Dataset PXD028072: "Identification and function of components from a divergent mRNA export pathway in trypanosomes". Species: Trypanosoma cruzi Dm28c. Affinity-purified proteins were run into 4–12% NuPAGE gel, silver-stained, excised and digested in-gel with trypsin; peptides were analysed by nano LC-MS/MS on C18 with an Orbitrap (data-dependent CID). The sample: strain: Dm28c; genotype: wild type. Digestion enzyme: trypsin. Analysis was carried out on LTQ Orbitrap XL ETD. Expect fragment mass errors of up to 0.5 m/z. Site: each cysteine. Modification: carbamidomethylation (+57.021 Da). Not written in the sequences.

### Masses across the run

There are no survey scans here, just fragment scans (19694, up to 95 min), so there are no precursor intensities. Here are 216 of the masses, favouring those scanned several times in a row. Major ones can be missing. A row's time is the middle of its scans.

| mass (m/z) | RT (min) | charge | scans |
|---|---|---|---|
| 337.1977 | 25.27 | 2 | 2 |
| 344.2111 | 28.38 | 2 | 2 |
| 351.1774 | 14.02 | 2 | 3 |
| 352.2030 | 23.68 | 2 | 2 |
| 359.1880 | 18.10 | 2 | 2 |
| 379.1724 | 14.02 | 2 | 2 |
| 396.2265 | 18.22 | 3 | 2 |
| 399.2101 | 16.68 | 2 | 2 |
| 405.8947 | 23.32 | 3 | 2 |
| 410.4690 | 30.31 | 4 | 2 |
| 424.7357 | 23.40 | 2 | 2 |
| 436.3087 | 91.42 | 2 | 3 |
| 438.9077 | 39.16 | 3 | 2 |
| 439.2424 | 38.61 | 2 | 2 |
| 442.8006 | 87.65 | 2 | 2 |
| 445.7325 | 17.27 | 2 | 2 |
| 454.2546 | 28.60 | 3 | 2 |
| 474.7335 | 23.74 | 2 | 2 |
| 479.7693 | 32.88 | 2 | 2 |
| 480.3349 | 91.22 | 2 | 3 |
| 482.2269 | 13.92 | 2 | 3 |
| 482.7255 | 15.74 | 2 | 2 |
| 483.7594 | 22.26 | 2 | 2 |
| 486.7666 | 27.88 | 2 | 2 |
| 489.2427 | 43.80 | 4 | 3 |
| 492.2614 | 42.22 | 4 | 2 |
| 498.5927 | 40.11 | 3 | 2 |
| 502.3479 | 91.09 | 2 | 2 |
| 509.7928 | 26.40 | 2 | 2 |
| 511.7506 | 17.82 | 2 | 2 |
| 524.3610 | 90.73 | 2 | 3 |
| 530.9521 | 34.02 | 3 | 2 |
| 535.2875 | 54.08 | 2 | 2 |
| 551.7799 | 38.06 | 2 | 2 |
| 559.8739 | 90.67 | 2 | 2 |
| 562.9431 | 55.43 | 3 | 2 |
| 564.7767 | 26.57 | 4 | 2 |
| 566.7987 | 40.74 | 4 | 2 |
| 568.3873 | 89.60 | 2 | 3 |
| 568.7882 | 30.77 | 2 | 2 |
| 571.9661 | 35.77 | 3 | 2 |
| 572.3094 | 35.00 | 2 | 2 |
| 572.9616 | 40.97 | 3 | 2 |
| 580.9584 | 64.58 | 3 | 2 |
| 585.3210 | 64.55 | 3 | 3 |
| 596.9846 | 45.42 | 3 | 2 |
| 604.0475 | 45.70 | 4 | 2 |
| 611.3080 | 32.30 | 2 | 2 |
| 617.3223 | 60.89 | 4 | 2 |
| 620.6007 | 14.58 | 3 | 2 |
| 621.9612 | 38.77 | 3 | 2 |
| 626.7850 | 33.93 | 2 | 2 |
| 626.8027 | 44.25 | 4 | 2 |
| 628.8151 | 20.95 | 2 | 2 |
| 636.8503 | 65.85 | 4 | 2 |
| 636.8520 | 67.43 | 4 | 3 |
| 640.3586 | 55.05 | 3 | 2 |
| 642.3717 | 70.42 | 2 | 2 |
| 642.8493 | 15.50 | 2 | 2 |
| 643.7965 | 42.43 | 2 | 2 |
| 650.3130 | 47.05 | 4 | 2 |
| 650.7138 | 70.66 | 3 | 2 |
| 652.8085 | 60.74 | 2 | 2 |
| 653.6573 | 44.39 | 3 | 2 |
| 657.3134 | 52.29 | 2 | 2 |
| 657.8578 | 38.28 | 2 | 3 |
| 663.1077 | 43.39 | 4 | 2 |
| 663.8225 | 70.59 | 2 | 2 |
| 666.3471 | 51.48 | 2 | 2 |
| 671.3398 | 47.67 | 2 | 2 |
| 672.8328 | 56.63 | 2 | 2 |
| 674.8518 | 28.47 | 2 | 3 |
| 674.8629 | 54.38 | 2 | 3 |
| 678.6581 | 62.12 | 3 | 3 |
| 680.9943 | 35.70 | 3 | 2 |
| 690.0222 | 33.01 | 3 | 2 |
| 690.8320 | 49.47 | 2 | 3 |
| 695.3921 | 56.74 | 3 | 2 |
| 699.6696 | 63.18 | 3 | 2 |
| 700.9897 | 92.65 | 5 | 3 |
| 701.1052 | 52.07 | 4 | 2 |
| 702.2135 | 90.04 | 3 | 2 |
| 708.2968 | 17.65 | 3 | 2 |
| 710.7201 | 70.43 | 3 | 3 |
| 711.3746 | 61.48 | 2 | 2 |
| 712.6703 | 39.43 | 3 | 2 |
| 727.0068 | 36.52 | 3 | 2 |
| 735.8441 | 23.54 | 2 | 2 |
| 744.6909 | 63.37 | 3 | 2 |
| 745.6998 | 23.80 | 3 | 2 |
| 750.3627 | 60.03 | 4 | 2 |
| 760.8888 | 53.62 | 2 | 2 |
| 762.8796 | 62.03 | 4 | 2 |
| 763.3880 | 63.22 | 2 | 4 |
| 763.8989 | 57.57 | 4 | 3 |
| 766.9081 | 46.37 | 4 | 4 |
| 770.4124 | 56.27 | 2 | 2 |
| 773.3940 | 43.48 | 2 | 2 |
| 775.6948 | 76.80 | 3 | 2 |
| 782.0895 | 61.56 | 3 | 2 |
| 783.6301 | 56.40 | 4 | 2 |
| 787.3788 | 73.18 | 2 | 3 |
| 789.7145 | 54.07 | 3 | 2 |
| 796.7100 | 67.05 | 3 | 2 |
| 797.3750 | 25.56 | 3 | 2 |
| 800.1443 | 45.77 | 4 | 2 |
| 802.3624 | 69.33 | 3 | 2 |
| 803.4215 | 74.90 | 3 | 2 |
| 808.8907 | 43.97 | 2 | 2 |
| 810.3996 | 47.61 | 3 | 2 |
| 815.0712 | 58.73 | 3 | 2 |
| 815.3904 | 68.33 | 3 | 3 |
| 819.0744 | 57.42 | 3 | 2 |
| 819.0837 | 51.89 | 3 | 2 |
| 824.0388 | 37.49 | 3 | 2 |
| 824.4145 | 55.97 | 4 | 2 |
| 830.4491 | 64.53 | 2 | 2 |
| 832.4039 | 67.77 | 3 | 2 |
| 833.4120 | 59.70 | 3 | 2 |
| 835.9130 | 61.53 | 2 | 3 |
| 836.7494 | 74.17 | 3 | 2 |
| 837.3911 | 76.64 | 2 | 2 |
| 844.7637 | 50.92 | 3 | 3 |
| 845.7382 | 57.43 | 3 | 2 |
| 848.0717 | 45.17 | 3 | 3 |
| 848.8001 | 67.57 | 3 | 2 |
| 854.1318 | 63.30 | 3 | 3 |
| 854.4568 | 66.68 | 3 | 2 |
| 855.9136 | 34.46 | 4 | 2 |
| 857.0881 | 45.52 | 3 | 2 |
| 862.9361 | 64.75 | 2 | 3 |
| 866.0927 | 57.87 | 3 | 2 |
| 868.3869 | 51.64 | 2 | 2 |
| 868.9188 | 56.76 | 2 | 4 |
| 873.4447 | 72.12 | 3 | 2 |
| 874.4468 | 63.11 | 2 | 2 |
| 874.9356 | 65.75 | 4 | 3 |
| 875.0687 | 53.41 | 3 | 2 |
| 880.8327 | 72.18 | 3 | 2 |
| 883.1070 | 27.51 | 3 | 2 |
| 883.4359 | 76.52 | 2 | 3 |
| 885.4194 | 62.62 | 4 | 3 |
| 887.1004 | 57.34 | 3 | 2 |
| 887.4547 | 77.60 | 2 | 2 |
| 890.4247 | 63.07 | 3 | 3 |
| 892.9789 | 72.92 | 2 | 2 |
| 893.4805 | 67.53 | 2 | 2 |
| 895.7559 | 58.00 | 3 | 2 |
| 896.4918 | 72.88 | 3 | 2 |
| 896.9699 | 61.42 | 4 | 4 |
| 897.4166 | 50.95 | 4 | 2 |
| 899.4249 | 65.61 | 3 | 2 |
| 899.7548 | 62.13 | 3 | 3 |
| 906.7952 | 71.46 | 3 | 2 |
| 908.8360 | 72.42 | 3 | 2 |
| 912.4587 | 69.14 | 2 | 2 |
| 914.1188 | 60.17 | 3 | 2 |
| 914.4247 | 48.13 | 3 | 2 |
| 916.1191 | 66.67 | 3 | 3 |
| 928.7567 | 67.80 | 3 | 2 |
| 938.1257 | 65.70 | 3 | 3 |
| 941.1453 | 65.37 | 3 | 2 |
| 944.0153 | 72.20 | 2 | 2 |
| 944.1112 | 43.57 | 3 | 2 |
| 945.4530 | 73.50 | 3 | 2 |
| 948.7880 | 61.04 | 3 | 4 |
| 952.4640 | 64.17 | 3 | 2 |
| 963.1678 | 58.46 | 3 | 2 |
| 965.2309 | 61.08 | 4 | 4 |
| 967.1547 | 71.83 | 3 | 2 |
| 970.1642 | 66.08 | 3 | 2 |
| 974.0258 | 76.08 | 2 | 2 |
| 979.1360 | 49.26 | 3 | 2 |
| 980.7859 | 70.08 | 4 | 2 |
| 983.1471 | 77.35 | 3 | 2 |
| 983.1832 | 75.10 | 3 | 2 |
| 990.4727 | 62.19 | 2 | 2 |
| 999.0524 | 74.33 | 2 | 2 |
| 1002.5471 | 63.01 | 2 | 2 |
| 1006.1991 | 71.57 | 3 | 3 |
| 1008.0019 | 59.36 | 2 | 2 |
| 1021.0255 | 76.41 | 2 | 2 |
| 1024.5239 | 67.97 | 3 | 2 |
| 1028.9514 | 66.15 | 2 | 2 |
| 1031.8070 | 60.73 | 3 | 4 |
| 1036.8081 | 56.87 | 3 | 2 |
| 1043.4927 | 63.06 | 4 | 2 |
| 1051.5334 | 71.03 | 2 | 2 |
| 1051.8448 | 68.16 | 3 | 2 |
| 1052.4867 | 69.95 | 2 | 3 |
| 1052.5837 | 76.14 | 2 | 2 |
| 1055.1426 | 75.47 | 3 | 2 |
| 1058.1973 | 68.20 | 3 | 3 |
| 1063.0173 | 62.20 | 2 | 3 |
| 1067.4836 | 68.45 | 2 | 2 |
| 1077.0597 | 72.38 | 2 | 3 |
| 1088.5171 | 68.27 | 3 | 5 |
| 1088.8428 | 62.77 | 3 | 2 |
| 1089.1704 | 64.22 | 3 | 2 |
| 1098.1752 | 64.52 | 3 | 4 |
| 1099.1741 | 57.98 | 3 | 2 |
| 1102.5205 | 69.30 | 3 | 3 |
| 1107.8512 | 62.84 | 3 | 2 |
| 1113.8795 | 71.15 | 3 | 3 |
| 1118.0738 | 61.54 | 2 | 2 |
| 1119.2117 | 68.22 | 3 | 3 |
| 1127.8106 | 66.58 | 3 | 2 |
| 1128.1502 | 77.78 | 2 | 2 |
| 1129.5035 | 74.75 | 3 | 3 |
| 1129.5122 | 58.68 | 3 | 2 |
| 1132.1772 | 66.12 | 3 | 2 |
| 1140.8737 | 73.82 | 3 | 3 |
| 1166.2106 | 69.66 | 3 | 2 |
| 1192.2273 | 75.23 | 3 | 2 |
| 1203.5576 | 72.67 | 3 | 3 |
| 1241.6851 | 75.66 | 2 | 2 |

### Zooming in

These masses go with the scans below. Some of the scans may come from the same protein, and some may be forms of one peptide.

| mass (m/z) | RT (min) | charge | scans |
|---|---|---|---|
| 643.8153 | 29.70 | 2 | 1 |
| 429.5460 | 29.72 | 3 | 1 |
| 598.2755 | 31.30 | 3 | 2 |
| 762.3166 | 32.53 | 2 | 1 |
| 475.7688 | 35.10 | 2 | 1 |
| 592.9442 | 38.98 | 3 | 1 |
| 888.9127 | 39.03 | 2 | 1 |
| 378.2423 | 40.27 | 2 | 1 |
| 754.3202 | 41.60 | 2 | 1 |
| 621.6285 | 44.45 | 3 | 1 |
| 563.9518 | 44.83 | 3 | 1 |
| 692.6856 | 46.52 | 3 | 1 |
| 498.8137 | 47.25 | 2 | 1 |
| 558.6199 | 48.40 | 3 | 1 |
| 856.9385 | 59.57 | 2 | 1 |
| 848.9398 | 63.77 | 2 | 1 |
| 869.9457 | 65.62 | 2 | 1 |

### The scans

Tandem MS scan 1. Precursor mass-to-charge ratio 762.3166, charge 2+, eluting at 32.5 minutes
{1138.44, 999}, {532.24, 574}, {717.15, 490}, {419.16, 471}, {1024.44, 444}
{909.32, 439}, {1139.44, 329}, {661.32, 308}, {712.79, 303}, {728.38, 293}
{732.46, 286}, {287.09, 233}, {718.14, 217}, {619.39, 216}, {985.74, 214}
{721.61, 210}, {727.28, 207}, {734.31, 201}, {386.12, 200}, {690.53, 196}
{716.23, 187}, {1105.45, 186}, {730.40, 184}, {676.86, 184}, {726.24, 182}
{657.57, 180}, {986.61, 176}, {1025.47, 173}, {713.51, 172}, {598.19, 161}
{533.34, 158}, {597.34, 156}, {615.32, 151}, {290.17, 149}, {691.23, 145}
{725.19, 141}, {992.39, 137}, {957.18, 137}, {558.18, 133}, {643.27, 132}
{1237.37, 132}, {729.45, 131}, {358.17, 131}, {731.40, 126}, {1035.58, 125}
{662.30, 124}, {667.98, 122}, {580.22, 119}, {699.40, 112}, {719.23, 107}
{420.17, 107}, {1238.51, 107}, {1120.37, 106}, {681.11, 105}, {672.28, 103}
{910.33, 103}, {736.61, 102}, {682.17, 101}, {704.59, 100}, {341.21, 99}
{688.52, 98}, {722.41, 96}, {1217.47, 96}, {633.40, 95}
Match: GNDVNDM(+15.99)TEIEDR
Confidence: 99%
Not ruled out: none
Annotated peaks: [(1138.44, "y9"), (532.24, "y4"), (419.16, "y3"), (1024.44, "y8"), (909.32, "y7"), (1139.44, "y9 iso1"), (661.32, "y5"), (287.09, "b3"), (619.39, "y10 2+"), (386.12, "b4"), (1105.45, "b10"), (676.86, "y11 2+"), (1025.47, "y8 iso1"), (598.19, "b6-NH3"), (533.34, "y4 iso1"), (615.32, "b6"), (290.17, "y2"), (992.39, "b9"), (643.27, "y5-H2O"), (1237.37, "y10"), (358.17, "a4"), (662.30, "y5 iso1"), (420.17, "y3 iso1"), (1238.51, "y10 iso1"), (910.33, "y7 iso1"), (1217.47, "b11-NH3")]

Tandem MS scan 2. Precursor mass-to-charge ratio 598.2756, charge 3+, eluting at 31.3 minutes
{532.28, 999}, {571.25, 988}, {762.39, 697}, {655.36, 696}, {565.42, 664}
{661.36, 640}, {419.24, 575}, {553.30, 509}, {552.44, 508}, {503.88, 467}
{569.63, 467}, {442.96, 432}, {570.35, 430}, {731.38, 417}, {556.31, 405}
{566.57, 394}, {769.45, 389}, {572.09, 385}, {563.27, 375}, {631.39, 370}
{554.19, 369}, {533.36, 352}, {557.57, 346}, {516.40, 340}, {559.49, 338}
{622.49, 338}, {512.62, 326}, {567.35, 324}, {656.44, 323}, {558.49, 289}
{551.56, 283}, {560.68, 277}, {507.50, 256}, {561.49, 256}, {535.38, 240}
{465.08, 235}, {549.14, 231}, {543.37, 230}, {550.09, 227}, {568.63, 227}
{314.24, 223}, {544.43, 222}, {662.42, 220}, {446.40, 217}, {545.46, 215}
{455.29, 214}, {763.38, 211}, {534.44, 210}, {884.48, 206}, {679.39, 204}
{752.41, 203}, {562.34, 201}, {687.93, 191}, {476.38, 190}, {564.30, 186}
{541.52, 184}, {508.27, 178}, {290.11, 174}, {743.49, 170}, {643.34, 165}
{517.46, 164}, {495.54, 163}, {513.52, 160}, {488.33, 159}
Compared with scan 1, the neutral mass is about 269.19 Da heavier. Shared peaks include scan 1's y2, y3, y4 and y5. Shifted by that mass: scan 1's b3 to 556.31 (b5 here), b4 to 655.36 (b6 here), b6 to 884.48 (b8 here).
Match: LRGNDVNDM(+15.99)TEIEDR
Confidence: 99%
Not ruled out: none
Annotated peaks: [(532.28, "y4"), (762.39, "y6"), (655.36, "b6"), (661.36, "y5"), (419.24, "y3"), (569.63, "y9 2+"), (442.96, "b8 2+"), (556.31, "b5"), (769.45, "b7"), (631.39, "b11 2+"), (533.36, "y4 iso1"), (516.40, "b9 2+"), (512.62, "y8 2+"), (656.44, "b6 iso1"), (662.42, "y5 iso1"), (455.29, "y7 2+"), (763.38, "y6 iso1"), (884.48, "b8"), (752.41, "b13 2+ or b7-NH3"), (687.93, "b12 2+"), (290.11, "y2"), (743.49, "b13-H2O 2+"), (643.34, "y5-H2O")]

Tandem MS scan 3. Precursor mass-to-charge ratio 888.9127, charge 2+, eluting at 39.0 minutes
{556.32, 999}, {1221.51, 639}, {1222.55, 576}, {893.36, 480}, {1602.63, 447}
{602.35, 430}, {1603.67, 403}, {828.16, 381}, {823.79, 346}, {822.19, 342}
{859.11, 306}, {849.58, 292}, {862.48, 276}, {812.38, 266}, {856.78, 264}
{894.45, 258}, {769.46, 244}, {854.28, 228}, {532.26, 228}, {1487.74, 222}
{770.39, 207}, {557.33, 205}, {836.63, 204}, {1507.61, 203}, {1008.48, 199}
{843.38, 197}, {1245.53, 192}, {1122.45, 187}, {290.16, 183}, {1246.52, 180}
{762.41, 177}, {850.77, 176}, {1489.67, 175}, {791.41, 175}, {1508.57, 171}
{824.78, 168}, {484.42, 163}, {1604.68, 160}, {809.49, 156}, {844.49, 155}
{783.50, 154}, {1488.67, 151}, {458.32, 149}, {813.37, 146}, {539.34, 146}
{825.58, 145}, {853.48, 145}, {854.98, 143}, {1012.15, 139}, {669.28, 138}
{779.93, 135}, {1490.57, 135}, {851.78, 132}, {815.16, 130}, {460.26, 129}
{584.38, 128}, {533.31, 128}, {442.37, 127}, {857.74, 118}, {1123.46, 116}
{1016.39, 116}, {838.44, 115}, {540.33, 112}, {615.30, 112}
Compared with scan 2, the neutral mass is about 15.99 Da lighter. The peaks in common include scan 2's b5, b7, y2, y4 and y6.
Match: LRGNDVNDMTEIEDR
Confidence: 99%
Not ruled out: none
Annotated peaks: [(556.32, "b5"), (1221.51, "y10"), (1222.55, "y10 iso1"), (893.36, "y7"), (1602.63, "b14"), (602.35, "y10-H2O 2+"), (1603.67, "b14 iso1"), (894.45, "y7 iso1"), (769.46, "b7"), (532.26, "y4"), (1487.74, "b13"), (557.33, "b5 iso1"), (1507.61, "y13"), (1008.48, "y8"), (1245.53, "b11"), (1122.45, "y9"), (290.16, "y2"), (1246.52, "b11 iso1"), (762.41, "y6"), (1508.57, "y13 iso1"), (1488.67, "b13 iso1"), (539.34, "b5-NH3"), (1123.46, "y9 iso1")]

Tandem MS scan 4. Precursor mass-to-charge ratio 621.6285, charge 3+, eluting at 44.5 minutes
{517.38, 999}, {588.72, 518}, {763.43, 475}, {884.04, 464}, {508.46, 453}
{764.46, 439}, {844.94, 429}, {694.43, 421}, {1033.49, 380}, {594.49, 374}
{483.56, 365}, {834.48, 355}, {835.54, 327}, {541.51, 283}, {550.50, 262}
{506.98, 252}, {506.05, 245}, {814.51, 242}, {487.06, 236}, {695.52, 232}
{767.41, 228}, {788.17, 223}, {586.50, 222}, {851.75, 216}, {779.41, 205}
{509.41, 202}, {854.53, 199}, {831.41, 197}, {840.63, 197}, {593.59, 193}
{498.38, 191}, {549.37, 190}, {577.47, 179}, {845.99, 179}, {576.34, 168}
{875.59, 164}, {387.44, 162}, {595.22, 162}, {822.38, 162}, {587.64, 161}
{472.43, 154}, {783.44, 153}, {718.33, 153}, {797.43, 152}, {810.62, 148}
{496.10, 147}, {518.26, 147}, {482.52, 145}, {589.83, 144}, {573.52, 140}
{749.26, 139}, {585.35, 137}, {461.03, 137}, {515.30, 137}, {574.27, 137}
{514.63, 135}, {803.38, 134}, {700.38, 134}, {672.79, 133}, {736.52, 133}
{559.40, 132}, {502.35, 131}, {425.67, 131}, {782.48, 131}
Match: HPLTGGGM(+15.99)TCAFNDVLR isolated at M+1
Confidence: 98%
Not ruled out: none
Annotated peaks: [(763.43, "y6"), (834.48, "y7"), (550.50, "b11 2+"), (814.51, "y15 2+"), (767.41, "b8"), (788.17, "b15 2+"), (387.44, "y3"), (502.35, "y4")]

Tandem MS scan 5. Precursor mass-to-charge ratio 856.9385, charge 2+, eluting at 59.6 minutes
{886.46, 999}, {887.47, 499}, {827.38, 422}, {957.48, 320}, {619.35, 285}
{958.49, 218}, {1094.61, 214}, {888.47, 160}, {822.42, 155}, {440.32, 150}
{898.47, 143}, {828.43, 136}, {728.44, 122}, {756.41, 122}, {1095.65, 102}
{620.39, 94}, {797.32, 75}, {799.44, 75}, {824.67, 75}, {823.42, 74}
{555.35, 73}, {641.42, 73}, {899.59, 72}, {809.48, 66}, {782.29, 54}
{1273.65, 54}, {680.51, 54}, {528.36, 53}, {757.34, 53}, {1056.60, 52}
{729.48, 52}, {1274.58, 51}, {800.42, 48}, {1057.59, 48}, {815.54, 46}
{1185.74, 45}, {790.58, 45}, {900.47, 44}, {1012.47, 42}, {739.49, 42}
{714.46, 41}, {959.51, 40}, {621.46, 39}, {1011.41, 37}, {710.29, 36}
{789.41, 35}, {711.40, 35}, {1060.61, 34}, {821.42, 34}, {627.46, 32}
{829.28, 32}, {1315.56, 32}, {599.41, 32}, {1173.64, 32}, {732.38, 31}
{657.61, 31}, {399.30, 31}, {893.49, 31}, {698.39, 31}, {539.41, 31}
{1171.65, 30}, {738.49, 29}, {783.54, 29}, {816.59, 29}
Match: WLVEEVAPGLPAEM(+15.99)R
Confidence: 98%
Not ruled out: none
Annotated peaks: [(886.46, "y8"), (887.47, "y8 iso1"), (827.38, "b7"), (957.48, "y9"), (619.35, "y5"), (958.49, "y9 iso1"), (1094.61, "b10"), (828.43, "b7 iso1"), (728.44, "a6"), (756.41, "b6"), (1095.65, "b10 iso1"), (620.39, "y5 iso1"), (799.44, "a7"), (809.48, "b7-H2O"), (528.36, "b4"), (757.34, "b6 iso1"), (1056.60, "y10"), (1185.74, "y11"), (714.46, "y6-H2O"), (789.41, "y7"), (1173.64, "b11-H2O"), (732.38, "y6"), (399.30, "b3"), (738.49, "b6-H2O")]

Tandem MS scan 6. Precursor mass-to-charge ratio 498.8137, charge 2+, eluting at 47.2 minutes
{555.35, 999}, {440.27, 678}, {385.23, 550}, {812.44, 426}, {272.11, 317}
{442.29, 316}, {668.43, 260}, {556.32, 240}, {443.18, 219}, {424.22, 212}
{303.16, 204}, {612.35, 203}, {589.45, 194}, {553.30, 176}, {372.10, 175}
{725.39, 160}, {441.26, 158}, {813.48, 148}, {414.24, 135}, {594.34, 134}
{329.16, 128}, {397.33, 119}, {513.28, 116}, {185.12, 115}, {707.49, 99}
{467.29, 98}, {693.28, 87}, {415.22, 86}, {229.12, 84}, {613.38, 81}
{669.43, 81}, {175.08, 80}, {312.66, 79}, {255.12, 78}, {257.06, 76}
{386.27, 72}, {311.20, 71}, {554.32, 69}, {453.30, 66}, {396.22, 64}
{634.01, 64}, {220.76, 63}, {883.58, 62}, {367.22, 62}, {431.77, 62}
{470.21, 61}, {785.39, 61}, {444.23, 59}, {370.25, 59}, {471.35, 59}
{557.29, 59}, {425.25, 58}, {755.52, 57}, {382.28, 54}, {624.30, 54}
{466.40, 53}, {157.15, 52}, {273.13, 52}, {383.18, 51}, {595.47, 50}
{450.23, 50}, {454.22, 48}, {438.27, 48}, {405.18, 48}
Match: LAGSLAVIPR
Confidence: 99%
Not ruled out: none
Annotated peaks: [(555.35, "y5"), (385.23, "y3"), (812.44, "y8"), (272.11, "y2"), (442.29, "b5"), (668.43, "y6"), (556.32, "y5 iso1"), (424.22, "b5-H2O"), (612.35, "b7"), (725.39, "b8"), (813.48, "y8 iso1"), (414.24, "a5"), (594.34, "b7-H2O"), (329.16, "b4"), (513.28, "b6"), (185.12, "b2"), (707.49, "b8-H2O"), (467.29, "y4-NH3"), (613.38, "b7 iso1"), (669.43, "y6 iso1"), (175.08, "y1"), (255.12, "y2-NH3"), (386.27, "y3 iso1"), (311.20, "b4-H2O"), (883.58, "y9"), (367.22, "y3-H2O"), (425.25, "b5-H2O iso1"), (755.52, "y7"), (595.47, "b7-H2O iso1")]

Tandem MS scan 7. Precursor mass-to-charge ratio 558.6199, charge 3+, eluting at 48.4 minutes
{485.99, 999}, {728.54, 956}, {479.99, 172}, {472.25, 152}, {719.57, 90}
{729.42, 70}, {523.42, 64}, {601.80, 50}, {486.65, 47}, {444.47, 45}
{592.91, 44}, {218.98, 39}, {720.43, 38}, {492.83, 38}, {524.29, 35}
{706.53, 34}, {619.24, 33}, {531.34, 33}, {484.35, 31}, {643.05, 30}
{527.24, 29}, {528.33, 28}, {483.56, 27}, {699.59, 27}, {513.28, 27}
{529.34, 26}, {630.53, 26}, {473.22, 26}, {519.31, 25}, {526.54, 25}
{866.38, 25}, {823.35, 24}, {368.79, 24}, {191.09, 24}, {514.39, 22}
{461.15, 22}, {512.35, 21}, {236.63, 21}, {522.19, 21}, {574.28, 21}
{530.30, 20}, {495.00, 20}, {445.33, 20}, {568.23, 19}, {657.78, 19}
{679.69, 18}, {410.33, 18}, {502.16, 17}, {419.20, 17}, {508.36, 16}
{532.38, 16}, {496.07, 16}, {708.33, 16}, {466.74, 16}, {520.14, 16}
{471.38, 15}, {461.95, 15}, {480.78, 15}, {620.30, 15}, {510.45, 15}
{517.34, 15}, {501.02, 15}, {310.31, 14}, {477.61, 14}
Match: SMPVAHYPATFPSIR
Confidence: 99%
Not ruled out: none
Annotated peaks: [(485.99, "y13 3+ or b5"), (728.54, "y13 2+"), (479.99, "y13-H2O 3+"), (472.25, "y4"), (719.57, "y13-H2O 2+"), (601.80, "b11 2+"), (218.98, "b2"), (619.24, "y5"), (473.22, "y4 iso1"), (191.09, "a2"), (620.30, "y5 iso1")]

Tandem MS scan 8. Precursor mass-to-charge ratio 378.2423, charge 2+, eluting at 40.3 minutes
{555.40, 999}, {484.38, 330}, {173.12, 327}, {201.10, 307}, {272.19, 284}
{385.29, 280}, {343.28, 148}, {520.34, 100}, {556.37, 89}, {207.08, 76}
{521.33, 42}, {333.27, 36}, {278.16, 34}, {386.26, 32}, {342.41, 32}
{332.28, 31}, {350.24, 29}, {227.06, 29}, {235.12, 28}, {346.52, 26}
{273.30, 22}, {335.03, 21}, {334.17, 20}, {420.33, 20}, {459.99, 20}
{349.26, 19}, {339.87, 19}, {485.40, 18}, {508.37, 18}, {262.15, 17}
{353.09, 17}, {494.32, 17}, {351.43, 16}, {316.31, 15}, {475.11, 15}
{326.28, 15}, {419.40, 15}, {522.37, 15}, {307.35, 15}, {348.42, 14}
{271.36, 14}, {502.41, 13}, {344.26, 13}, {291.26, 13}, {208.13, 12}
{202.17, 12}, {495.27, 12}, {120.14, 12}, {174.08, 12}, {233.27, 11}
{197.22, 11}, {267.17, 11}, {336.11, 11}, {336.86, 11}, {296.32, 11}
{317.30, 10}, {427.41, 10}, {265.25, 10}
Compared with scan 6, this peptide measures about 241.14 Da lighter. The peaks in common include scan 6's y3 and y5. Shifted by that mass: scan 6's b5 to 201.10 (b2 here).
Match: SLAVIPR
Confidence: 95%
Not ruled out: none
Annotated peaks: [(555.40, "y5"), (484.38, "y4"), (173.12, "a2"), (201.10, "b2"), (272.19, "y2 or b3"), (385.29, "y3"), (343.28, "a4"), (556.37, "y5 iso1"), (278.16, "y5 2+"), (386.26, "y3 iso1"), (485.40, "y4 iso1")]

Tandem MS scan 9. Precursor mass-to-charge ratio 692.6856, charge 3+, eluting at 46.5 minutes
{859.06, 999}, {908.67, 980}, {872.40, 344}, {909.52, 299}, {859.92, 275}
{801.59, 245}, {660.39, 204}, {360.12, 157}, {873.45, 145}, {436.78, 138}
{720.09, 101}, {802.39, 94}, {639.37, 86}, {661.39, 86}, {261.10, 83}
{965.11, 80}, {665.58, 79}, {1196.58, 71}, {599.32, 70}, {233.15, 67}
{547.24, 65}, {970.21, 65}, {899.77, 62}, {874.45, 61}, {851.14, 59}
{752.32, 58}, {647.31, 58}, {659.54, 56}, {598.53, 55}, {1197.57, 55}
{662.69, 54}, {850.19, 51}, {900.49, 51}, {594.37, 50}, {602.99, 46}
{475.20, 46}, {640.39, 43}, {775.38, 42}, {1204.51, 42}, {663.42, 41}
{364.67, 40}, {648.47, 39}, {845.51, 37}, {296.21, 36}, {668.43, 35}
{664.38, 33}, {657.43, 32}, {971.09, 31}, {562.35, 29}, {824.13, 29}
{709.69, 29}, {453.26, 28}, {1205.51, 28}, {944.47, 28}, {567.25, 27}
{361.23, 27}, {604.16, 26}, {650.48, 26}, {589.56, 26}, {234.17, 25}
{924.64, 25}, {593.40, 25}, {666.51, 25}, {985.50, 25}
Match: M(+15.99)LVDYNKPNLPDLGQQSK
Confidence: 99%
Not ruled out: none
Annotated peaks: [(859.06, "y15 2+"), (908.67, "y16 2+"), (872.40, "y8"), (801.59, "y14 2+"), (660.39, "y6"), (360.12, "b3"), (873.45, "y8 iso1"), (436.78, "y8 2+"), (720.09, "y13 2+"), (661.39, "y6 iso1"), (261.10, "b2"), (965.11, "y17 2+"), (1196.58, "y11"), (233.15, "a2"), (547.24, "y5"), (752.32, "b6"), (1197.57, "y11 iso1"), (475.20, "b4"), (775.38, "y7"), (1204.51, "b10"), (1205.51, "b10 iso1"), (361.23, "b3 iso1"), (985.50, "y9")]

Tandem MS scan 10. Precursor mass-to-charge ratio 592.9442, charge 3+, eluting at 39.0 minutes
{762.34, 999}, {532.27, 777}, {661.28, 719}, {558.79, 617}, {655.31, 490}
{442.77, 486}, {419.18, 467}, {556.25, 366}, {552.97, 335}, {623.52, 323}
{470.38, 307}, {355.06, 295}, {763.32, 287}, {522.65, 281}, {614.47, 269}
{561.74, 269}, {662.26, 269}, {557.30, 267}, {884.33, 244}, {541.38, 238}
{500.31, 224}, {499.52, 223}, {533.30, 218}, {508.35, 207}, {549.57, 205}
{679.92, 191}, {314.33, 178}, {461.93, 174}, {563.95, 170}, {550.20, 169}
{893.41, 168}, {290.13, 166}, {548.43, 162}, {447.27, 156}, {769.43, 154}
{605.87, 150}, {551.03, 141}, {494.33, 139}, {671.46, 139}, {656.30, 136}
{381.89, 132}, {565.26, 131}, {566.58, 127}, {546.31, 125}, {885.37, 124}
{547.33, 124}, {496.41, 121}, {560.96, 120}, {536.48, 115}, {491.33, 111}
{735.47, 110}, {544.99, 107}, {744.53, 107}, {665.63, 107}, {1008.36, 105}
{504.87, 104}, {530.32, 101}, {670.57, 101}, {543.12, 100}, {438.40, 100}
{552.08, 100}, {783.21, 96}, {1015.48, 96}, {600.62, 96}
Same neutral mass as scan 3, at another charge and at about the same time. Recurring here: that scan's b5, b7, y2, y4, y6, y7 and y8.
Match: LRGNDVNDMTEIEDR
Confidence: 99%
Not ruled out: none
Annotated peaks: [(762.34, "y6"), (532.27, "y4"), (661.28, "y5"), (558.79, "b10 2+"), (655.31, "b6"), (442.77, "b8 2+"), (419.18, "y3"), (556.25, "b5"), (623.52, "b11 2+"), (763.32, "y6 iso1"), (561.74, "y9 2+"), (662.26, "y5 iso1"), (884.33, "b8"), (533.30, "y4 iso1"), (508.35, "b9 2+"), (679.92, "b12 2+"), (893.41, "y7"), (290.13, "y2"), (447.27, "y7 2+"), (769.43, "b7"), (656.30, "b6 iso1"), (885.37, "b8 iso1"), (735.47, "b13-H2O 2+"), (744.53, "b13 2+"), (1008.36, "y8"), (504.87, "y8 2+"), (1015.48, "b9")]

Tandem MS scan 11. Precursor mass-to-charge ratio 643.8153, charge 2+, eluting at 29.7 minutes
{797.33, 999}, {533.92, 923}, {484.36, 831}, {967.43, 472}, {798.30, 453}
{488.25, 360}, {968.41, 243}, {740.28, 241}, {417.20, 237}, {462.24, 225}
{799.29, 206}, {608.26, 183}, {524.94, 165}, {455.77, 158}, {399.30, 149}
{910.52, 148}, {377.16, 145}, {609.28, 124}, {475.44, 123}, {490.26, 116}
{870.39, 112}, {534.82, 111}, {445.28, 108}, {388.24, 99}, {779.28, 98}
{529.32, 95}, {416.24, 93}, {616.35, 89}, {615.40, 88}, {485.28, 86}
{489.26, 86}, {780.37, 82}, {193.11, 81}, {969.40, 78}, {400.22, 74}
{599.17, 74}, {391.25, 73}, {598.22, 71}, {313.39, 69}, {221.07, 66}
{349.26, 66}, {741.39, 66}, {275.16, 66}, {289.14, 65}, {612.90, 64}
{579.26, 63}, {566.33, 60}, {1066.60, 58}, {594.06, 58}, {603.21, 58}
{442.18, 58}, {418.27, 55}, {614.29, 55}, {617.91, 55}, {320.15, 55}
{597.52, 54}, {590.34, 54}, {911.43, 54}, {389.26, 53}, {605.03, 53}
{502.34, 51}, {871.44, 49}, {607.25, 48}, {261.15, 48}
Match: GYVGLGDHANQR
Confidence: 99%
Not ruled out: none
Annotated peaks: [(797.33, "y7"), (533.92, "y10 2+"), (484.36, "y9 2+"), (967.43, "y9"), (798.30, "y7 iso1"), (488.25, "y4"), (968.41, "y9 iso1"), (740.28, "y6"), (417.20, "y3"), (462.24, "a5"), (608.26, "y5-NH3"), (524.94, "y10-H2O 2+"), (455.77, "y8 2+"), (910.52, "y8"), (377.16, "b4"), (490.26, "b5"), (870.39, "b9"), (779.28, "y7-H2O"), (529.32, "b6-H2O"), (615.40, "y11 2+"), (489.26, "y4 iso1"), (193.11, "a2"), (221.07, "b2"), (349.26, "a4"), (741.39, "y6 iso1"), (1066.60, "y10"), (418.27, "y3 iso1"), (320.15, "b3"), (911.43, "y8 iso1"), (871.44, "b9 iso1"), (607.25, "y5-H2O")]

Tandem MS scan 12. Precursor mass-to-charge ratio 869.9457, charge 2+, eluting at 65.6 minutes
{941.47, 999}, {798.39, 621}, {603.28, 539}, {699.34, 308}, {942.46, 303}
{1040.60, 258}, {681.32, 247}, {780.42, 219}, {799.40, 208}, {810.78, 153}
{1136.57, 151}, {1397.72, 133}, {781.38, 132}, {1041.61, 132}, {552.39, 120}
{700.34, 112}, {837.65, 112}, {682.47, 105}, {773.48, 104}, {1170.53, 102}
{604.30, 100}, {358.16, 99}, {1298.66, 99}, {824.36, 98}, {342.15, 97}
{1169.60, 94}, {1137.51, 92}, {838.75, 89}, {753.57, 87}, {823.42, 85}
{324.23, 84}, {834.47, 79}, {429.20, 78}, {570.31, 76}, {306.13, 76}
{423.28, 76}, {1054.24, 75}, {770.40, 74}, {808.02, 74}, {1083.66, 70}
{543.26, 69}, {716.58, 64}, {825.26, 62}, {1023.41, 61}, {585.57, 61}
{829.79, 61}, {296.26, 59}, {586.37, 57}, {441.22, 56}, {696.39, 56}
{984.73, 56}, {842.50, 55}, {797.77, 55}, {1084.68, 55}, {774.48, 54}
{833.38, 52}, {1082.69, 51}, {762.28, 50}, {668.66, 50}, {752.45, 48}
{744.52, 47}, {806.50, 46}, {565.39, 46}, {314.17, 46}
Match: (+42.01)-WLVEEVAPGLPAEMR
Confidence: 80%
Not ruled out: anything else, probability 20%
Annotated peaks: [(941.47, "y9"), (798.39, "b6"), (603.28, "y5"), (699.34, "b5"), (942.46, "y9 iso1"), (1040.60, "y10"), (681.32, "b5-H2O"), (780.42, "b6-H2O"), (799.40, "b6 iso1"), (1136.57, "b10"), (1397.72, "y13"), (781.38, "b6-H2O iso1"), (1041.61, "y10 iso1"), (552.39, "b4-H2O"), (700.34, "b5 iso1"), (682.47, "b5-H2O iso1"), (773.48, "y7"), (604.30, "y5 iso1"), (1298.66, "y12"), (342.15, "b2"), (1169.60, "y11"), (1137.51, "b10 iso1"), (324.23, "b2-H2O"), (570.31, "b4"), (306.13, "y2"), (423.28, "b3-H2O"), (770.40, "a6"), (441.22, "b3"), (774.48, "y7 iso1"), (314.17, "a2")]

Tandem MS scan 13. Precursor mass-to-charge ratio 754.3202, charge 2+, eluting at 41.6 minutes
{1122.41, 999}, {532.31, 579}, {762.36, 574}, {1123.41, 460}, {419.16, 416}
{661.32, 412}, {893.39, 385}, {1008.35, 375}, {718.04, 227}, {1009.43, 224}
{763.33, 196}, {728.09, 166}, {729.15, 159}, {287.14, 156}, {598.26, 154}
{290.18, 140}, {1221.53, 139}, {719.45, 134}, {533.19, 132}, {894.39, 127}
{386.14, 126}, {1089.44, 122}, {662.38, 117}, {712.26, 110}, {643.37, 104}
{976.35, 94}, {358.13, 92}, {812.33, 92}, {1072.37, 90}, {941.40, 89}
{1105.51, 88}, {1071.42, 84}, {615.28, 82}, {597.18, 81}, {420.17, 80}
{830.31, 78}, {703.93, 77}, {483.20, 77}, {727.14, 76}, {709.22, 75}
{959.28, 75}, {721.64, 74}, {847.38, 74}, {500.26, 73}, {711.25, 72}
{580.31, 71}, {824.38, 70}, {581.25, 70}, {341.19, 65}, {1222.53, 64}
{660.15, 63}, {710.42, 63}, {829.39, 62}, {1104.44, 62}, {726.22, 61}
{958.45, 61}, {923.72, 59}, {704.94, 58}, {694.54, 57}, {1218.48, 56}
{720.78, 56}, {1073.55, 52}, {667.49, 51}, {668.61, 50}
Compared with scan 1, the neutral mass is about 15.99 Da lighter. The peaks in common include scan 1's b3, b4, b6, y2, y3, y4 and y5. Shifted by that mass: scan 1's b9 to 976.35, b10 to 1089.44, y7 to 893.39, y8 to 1008.35, y9 to 1122.41.
Match: GNDVNDMTEIEDR
Confidence: 99%
Not ruled out: none
Annotated peaks: [(1122.41, "y9"), (532.31, "y4"), (762.36, "y6"), (1123.41, "y9 iso1"), (419.16, "y3"), (661.32, "y5"), (893.39, "y7"), (1008.35, "y8"), (1009.43, "y8 iso1"), (763.33, "y6 iso1"), (287.14, "b3"), (598.26, "b6-NH3"), (290.18, "y2"), (1221.53, "y10"), (533.19, "y4 iso1"), (894.39, "y7 iso1"), (386.14, "b4"), (1089.44, "b10"), (662.38, "y5 iso1"), (643.37, "y5-H2O"), (976.35, "b9"), (358.13, "a4"), (1072.37, "b10-NH3"), (1105.51, "y9-NH3"), (1071.42, "b10-H2O"), (615.28, "b6"), (597.18, "b6-H2O"), (420.17, "y3 iso1"), (830.31, "b8-NH3"), (483.20, "b5-NH3"), (959.28, "b9-NH3"), (847.38, "b8"), (500.26, "b5"), (1222.53, "y10 iso1"), (829.39, "b8-H2O"), (1104.44, "y9-H2O"), (958.45, "b9-H2O"), (1218.48, "b11"), (1073.55, "b10-NH3 iso1")]

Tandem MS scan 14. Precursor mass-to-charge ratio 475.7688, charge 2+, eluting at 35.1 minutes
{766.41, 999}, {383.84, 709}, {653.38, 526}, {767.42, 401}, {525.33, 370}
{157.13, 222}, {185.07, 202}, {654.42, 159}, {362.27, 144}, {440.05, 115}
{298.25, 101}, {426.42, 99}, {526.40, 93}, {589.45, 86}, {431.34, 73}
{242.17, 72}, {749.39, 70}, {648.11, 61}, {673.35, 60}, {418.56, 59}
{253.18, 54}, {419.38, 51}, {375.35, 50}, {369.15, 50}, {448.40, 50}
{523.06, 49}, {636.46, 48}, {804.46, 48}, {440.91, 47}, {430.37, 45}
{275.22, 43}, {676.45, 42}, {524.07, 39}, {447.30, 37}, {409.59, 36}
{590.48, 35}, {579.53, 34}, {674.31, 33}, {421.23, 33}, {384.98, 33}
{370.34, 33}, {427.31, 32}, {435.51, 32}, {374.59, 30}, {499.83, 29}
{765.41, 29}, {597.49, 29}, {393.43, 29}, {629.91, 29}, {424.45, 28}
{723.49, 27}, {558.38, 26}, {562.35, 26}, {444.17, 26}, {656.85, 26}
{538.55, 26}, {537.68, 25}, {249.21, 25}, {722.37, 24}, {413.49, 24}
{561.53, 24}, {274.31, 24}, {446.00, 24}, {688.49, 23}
Match: AILQYSQK
Confidence: 99%
Not ruled out: none
Annotated peaks: [(766.41, "y6"), (383.84, "y6 2+"), (653.38, "y5"), (767.42, "y6 iso1"), (525.33, "y4"), (157.13, "a2"), (185.07, "b2"), (654.42, "y5 iso1"), (362.27, "y3"), (298.25, "b3"), (426.42, "b4"), (526.40, "y4 iso1"), (589.45, "b5"), (749.39, "y6-NH3"), (804.46, "b7"), (275.22, "y2"), (676.45, "b6"), (590.48, "b5 iso1"), (427.31, "b4 iso1")]

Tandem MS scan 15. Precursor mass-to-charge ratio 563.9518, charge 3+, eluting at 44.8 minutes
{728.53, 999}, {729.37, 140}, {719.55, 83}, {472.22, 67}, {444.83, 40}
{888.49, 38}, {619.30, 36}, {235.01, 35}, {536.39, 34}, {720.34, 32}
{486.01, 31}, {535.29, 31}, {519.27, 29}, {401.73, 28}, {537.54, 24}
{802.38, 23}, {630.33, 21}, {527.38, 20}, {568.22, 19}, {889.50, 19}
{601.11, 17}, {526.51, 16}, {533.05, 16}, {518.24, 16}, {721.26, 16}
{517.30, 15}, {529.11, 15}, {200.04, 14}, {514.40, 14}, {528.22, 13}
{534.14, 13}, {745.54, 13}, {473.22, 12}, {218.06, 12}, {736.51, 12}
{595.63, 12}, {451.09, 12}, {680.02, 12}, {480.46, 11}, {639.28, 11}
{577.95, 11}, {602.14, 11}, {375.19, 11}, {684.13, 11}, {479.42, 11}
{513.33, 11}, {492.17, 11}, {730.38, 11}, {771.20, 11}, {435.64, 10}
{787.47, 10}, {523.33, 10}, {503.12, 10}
Relative to scan 7, this peptide measures about 16.00 Da heavier. Shared peaks include scan 7's y4, y5 and y13 2+. Shifted by that mass: that scan's b2 to 235.01.
Match: SM(+15.99)PVAHYPATFPSIR
Confidence: 99%
Not ruled out: none
Annotated peaks: [(728.53, "y13 2+"), (719.55, "y13-H2O 2+"), (472.22, "y4"), (444.83, "y8 2+"), (888.49, "y8"), (619.30, "y5"), (235.01, "b2"), (536.39, "b10 2+"), (401.73, "b7 2+"), (802.38, "b7"), (630.33, "y11 2+"), (527.38, "b10-H2O 2+"), (889.50, "y8 iso1"), (473.22, "y4 iso1")]

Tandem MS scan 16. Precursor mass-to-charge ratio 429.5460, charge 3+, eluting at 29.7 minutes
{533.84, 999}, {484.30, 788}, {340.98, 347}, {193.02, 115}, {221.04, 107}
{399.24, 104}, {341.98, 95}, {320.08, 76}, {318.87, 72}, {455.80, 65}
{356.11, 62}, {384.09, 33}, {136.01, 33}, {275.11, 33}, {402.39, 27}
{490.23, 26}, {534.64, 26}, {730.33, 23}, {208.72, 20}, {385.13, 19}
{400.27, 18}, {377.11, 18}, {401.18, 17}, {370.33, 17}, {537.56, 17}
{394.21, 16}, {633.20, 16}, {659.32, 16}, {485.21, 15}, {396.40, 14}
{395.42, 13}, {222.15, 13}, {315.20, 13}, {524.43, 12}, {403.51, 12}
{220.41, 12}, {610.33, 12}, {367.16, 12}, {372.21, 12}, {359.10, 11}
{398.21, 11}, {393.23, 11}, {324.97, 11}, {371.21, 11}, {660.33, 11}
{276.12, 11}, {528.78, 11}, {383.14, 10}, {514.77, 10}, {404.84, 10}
The same neutral mass as scan 11, at another charge and at about the same time. The peaks in common include scan 11's b2, b3, b5, y8 2+, y9 2+ and y10 2+.
Match: GYVGLGDHANQR
Confidence: 99%
Not ruled out: none
Annotated peaks: [(533.84, "y10 2+"), (484.30, "y9 2+"), (193.02, "a2"), (221.04, "b2"), (399.24, "y7 2+ or y3-H2O"), (320.08, "b3"), (455.80, "y8 2+"), (136.01, "imm(Y)"), (490.23, "b5")]

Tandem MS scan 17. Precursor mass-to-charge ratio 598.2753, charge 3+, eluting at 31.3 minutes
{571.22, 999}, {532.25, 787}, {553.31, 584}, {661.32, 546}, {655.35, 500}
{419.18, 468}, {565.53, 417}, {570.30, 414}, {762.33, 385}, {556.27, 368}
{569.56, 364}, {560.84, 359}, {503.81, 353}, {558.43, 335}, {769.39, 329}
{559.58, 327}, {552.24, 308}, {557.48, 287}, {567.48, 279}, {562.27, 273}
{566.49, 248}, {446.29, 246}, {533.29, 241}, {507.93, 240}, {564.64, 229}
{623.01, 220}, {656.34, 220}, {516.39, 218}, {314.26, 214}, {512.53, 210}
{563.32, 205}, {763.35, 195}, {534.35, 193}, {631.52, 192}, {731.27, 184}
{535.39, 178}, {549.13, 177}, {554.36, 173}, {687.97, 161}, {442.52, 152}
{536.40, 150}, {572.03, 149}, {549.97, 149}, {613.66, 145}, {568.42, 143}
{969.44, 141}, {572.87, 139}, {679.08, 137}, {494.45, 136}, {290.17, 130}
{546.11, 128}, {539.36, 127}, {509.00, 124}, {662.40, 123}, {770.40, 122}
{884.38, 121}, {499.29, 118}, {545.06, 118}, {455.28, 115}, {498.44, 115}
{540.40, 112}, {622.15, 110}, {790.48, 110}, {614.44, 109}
Same precursor as scan 2 and at about the same time. Shared peaks include scan 2's b12 2+, y2, y3, y4, y5, y6, y7 2+ and y9 2+.
Match: LRGNDVNDM(+15.99)TEIEDR
Confidence: 99%
Not ruled out: none
Annotated peaks: [(532.25, "y4"), (661.32, "y5"), (655.35, "b6"), (419.18, "y3"), (762.33, "y6"), (556.27, "b5"), (569.56, "y9 2+"), (560.84, "y14 3+ or y9-H2O 2+"), (769.39, "b7"), (533.29, "y4 iso1"), (656.34, "b6 iso1"), (516.39, "b9 2+"), (763.35, "y6 iso1"), (631.52, "b11 2+"), (687.97, "b12 2+"), (290.17, "y2"), (662.40, "y5 iso1"), (770.40, "b7 iso1"), (884.38, "b8"), (455.28, "y7 2+")]

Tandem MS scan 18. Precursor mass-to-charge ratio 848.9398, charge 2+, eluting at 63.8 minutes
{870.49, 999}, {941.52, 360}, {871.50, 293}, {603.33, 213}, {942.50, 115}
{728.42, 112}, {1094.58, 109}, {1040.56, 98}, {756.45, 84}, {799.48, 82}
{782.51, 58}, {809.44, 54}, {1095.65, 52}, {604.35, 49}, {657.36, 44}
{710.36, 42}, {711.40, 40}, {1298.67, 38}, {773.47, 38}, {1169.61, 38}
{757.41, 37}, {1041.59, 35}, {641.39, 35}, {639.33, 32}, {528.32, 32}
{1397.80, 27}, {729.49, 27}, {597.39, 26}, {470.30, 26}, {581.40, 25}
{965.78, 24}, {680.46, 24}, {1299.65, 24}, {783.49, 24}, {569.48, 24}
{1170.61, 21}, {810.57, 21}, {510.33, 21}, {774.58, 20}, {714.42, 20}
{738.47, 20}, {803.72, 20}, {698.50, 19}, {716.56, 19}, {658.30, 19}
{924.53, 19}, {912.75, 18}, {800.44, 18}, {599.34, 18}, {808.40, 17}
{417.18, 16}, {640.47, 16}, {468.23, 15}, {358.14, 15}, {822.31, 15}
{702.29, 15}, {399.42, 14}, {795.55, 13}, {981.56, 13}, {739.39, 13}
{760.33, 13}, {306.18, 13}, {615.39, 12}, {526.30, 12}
Relative to scan 5, the neutral mass is about 16.00 Da lighter. Shared peaks include scan 5's b4, b6 and b10. Shifted by that mass: scan 5's y5 to 603.33, y7 to 773.47, y8 to 870.49, y9 to 941.52, y10 to 1040.56.
Match: WLVEEVAPGLPAEMR
Confidence: 99%
Not ruled out: none
Annotated peaks: [(870.49, "y8"), (941.52, "y9"), (871.50, "y8 iso1"), (603.33, "y5"), (942.50, "y9 iso1"), (728.42, "a6"), (1094.58, "b10"), (1040.56, "y10"), (756.45, "b6"), (799.48, "a7"), (809.44, "b7-H2O"), (1095.65, "b10 iso1"), (604.35, "y5 iso1"), (657.36, "b5"), (1298.67, "y12"), (773.47, "y7"), (1169.61, "y11"), (757.41, "b6 iso1"), (1041.59, "y10 iso1"), (639.33, "b5-H2O"), (528.32, "b4"), (1397.80, "y13"), (1299.65, "y12 iso1"), (1170.61, "y11 iso1"), (810.57, "b7-H2O iso1"), (510.33, "b4-H2O"), (774.58, "y7 iso1"), (738.47, "b6-H2O"), (658.30, "b5 iso1"), (640.47, "b5-H2O iso1"), (981.56, "b9"), (306.18, "y2")]

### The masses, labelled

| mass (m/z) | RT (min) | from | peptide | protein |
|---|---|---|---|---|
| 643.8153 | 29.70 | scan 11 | GYVGLGDHANQR | Squalene monooxygenase (V5BRL1) |
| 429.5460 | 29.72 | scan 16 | GYVGLGDHANQR | Squalene monooxygenase (V5BRL1) |
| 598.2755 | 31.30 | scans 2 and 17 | LRGNDVNDM(+15.99)TEIEDR | Squalene monooxygenase (V5BRL1) |
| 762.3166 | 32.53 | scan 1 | GNDVNDM(+15.99)TEIEDR | Squalene monooxygenase (V5BRL1) |
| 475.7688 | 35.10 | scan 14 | AILQYSQK | Squalene monooxygenase (V5BRL1) |
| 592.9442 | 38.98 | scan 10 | LRGNDVNDMTEIEDR | Squalene monooxygenase (V5BRL1) |
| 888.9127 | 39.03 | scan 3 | LRGNDVNDMTEIEDR | Squalene monooxygenase (V5BRL1) |
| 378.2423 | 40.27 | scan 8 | SLAVIPR | Squalene monooxygenase (V5BRL1) |
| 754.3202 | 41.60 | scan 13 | GNDVNDMTEIEDR | Squalene monooxygenase (V5BRL1) |
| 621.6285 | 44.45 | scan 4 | HPLTGGGM(+15.99)TCAFNDVLR isolated at M+1 | Squalene monooxygenase (V5BRL1) |
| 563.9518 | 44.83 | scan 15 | SM(+15.99)PVAHYPATFPSIR | Squalene monooxygenase (V5BRL1) |
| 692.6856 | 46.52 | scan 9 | M(+15.99)LVDYNKPNLPDLGQQSK | Squalene monooxygenase (V5BRL1) |
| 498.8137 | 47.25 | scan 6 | LAGSLAVIPR | Squalene monooxygenase (V5BRL1) |
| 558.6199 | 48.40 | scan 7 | SMPVAHYPATFPSIR | Squalene monooxygenase (V5BRL1) |
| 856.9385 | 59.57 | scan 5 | WLVEEVAPGLPAEM(+15.99)R | Squalene monooxygenase (V5BRL1) |
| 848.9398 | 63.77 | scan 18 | WLVEEVAPGLPAEMR | Squalene monooxygenase (V5BRL1) |
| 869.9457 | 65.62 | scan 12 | (+42.01)-WLVEEVAPGLPAEMR (uncertain) | Squalene monooxygenase (V5BRL1), if the peptide is right |

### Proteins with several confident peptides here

- Scans 1, 2, 3, 4, 5, 6, 7, 8, 9, 10, 11, 13, 14, 15, 16, 17 and 18: 10 peptides of Squalene monooxygenase (TCDM_04105, V5BRL1). These scans cover residues 280-312, 327-395 and 399-406 of its 572 residues. Scan 12 may belong here too.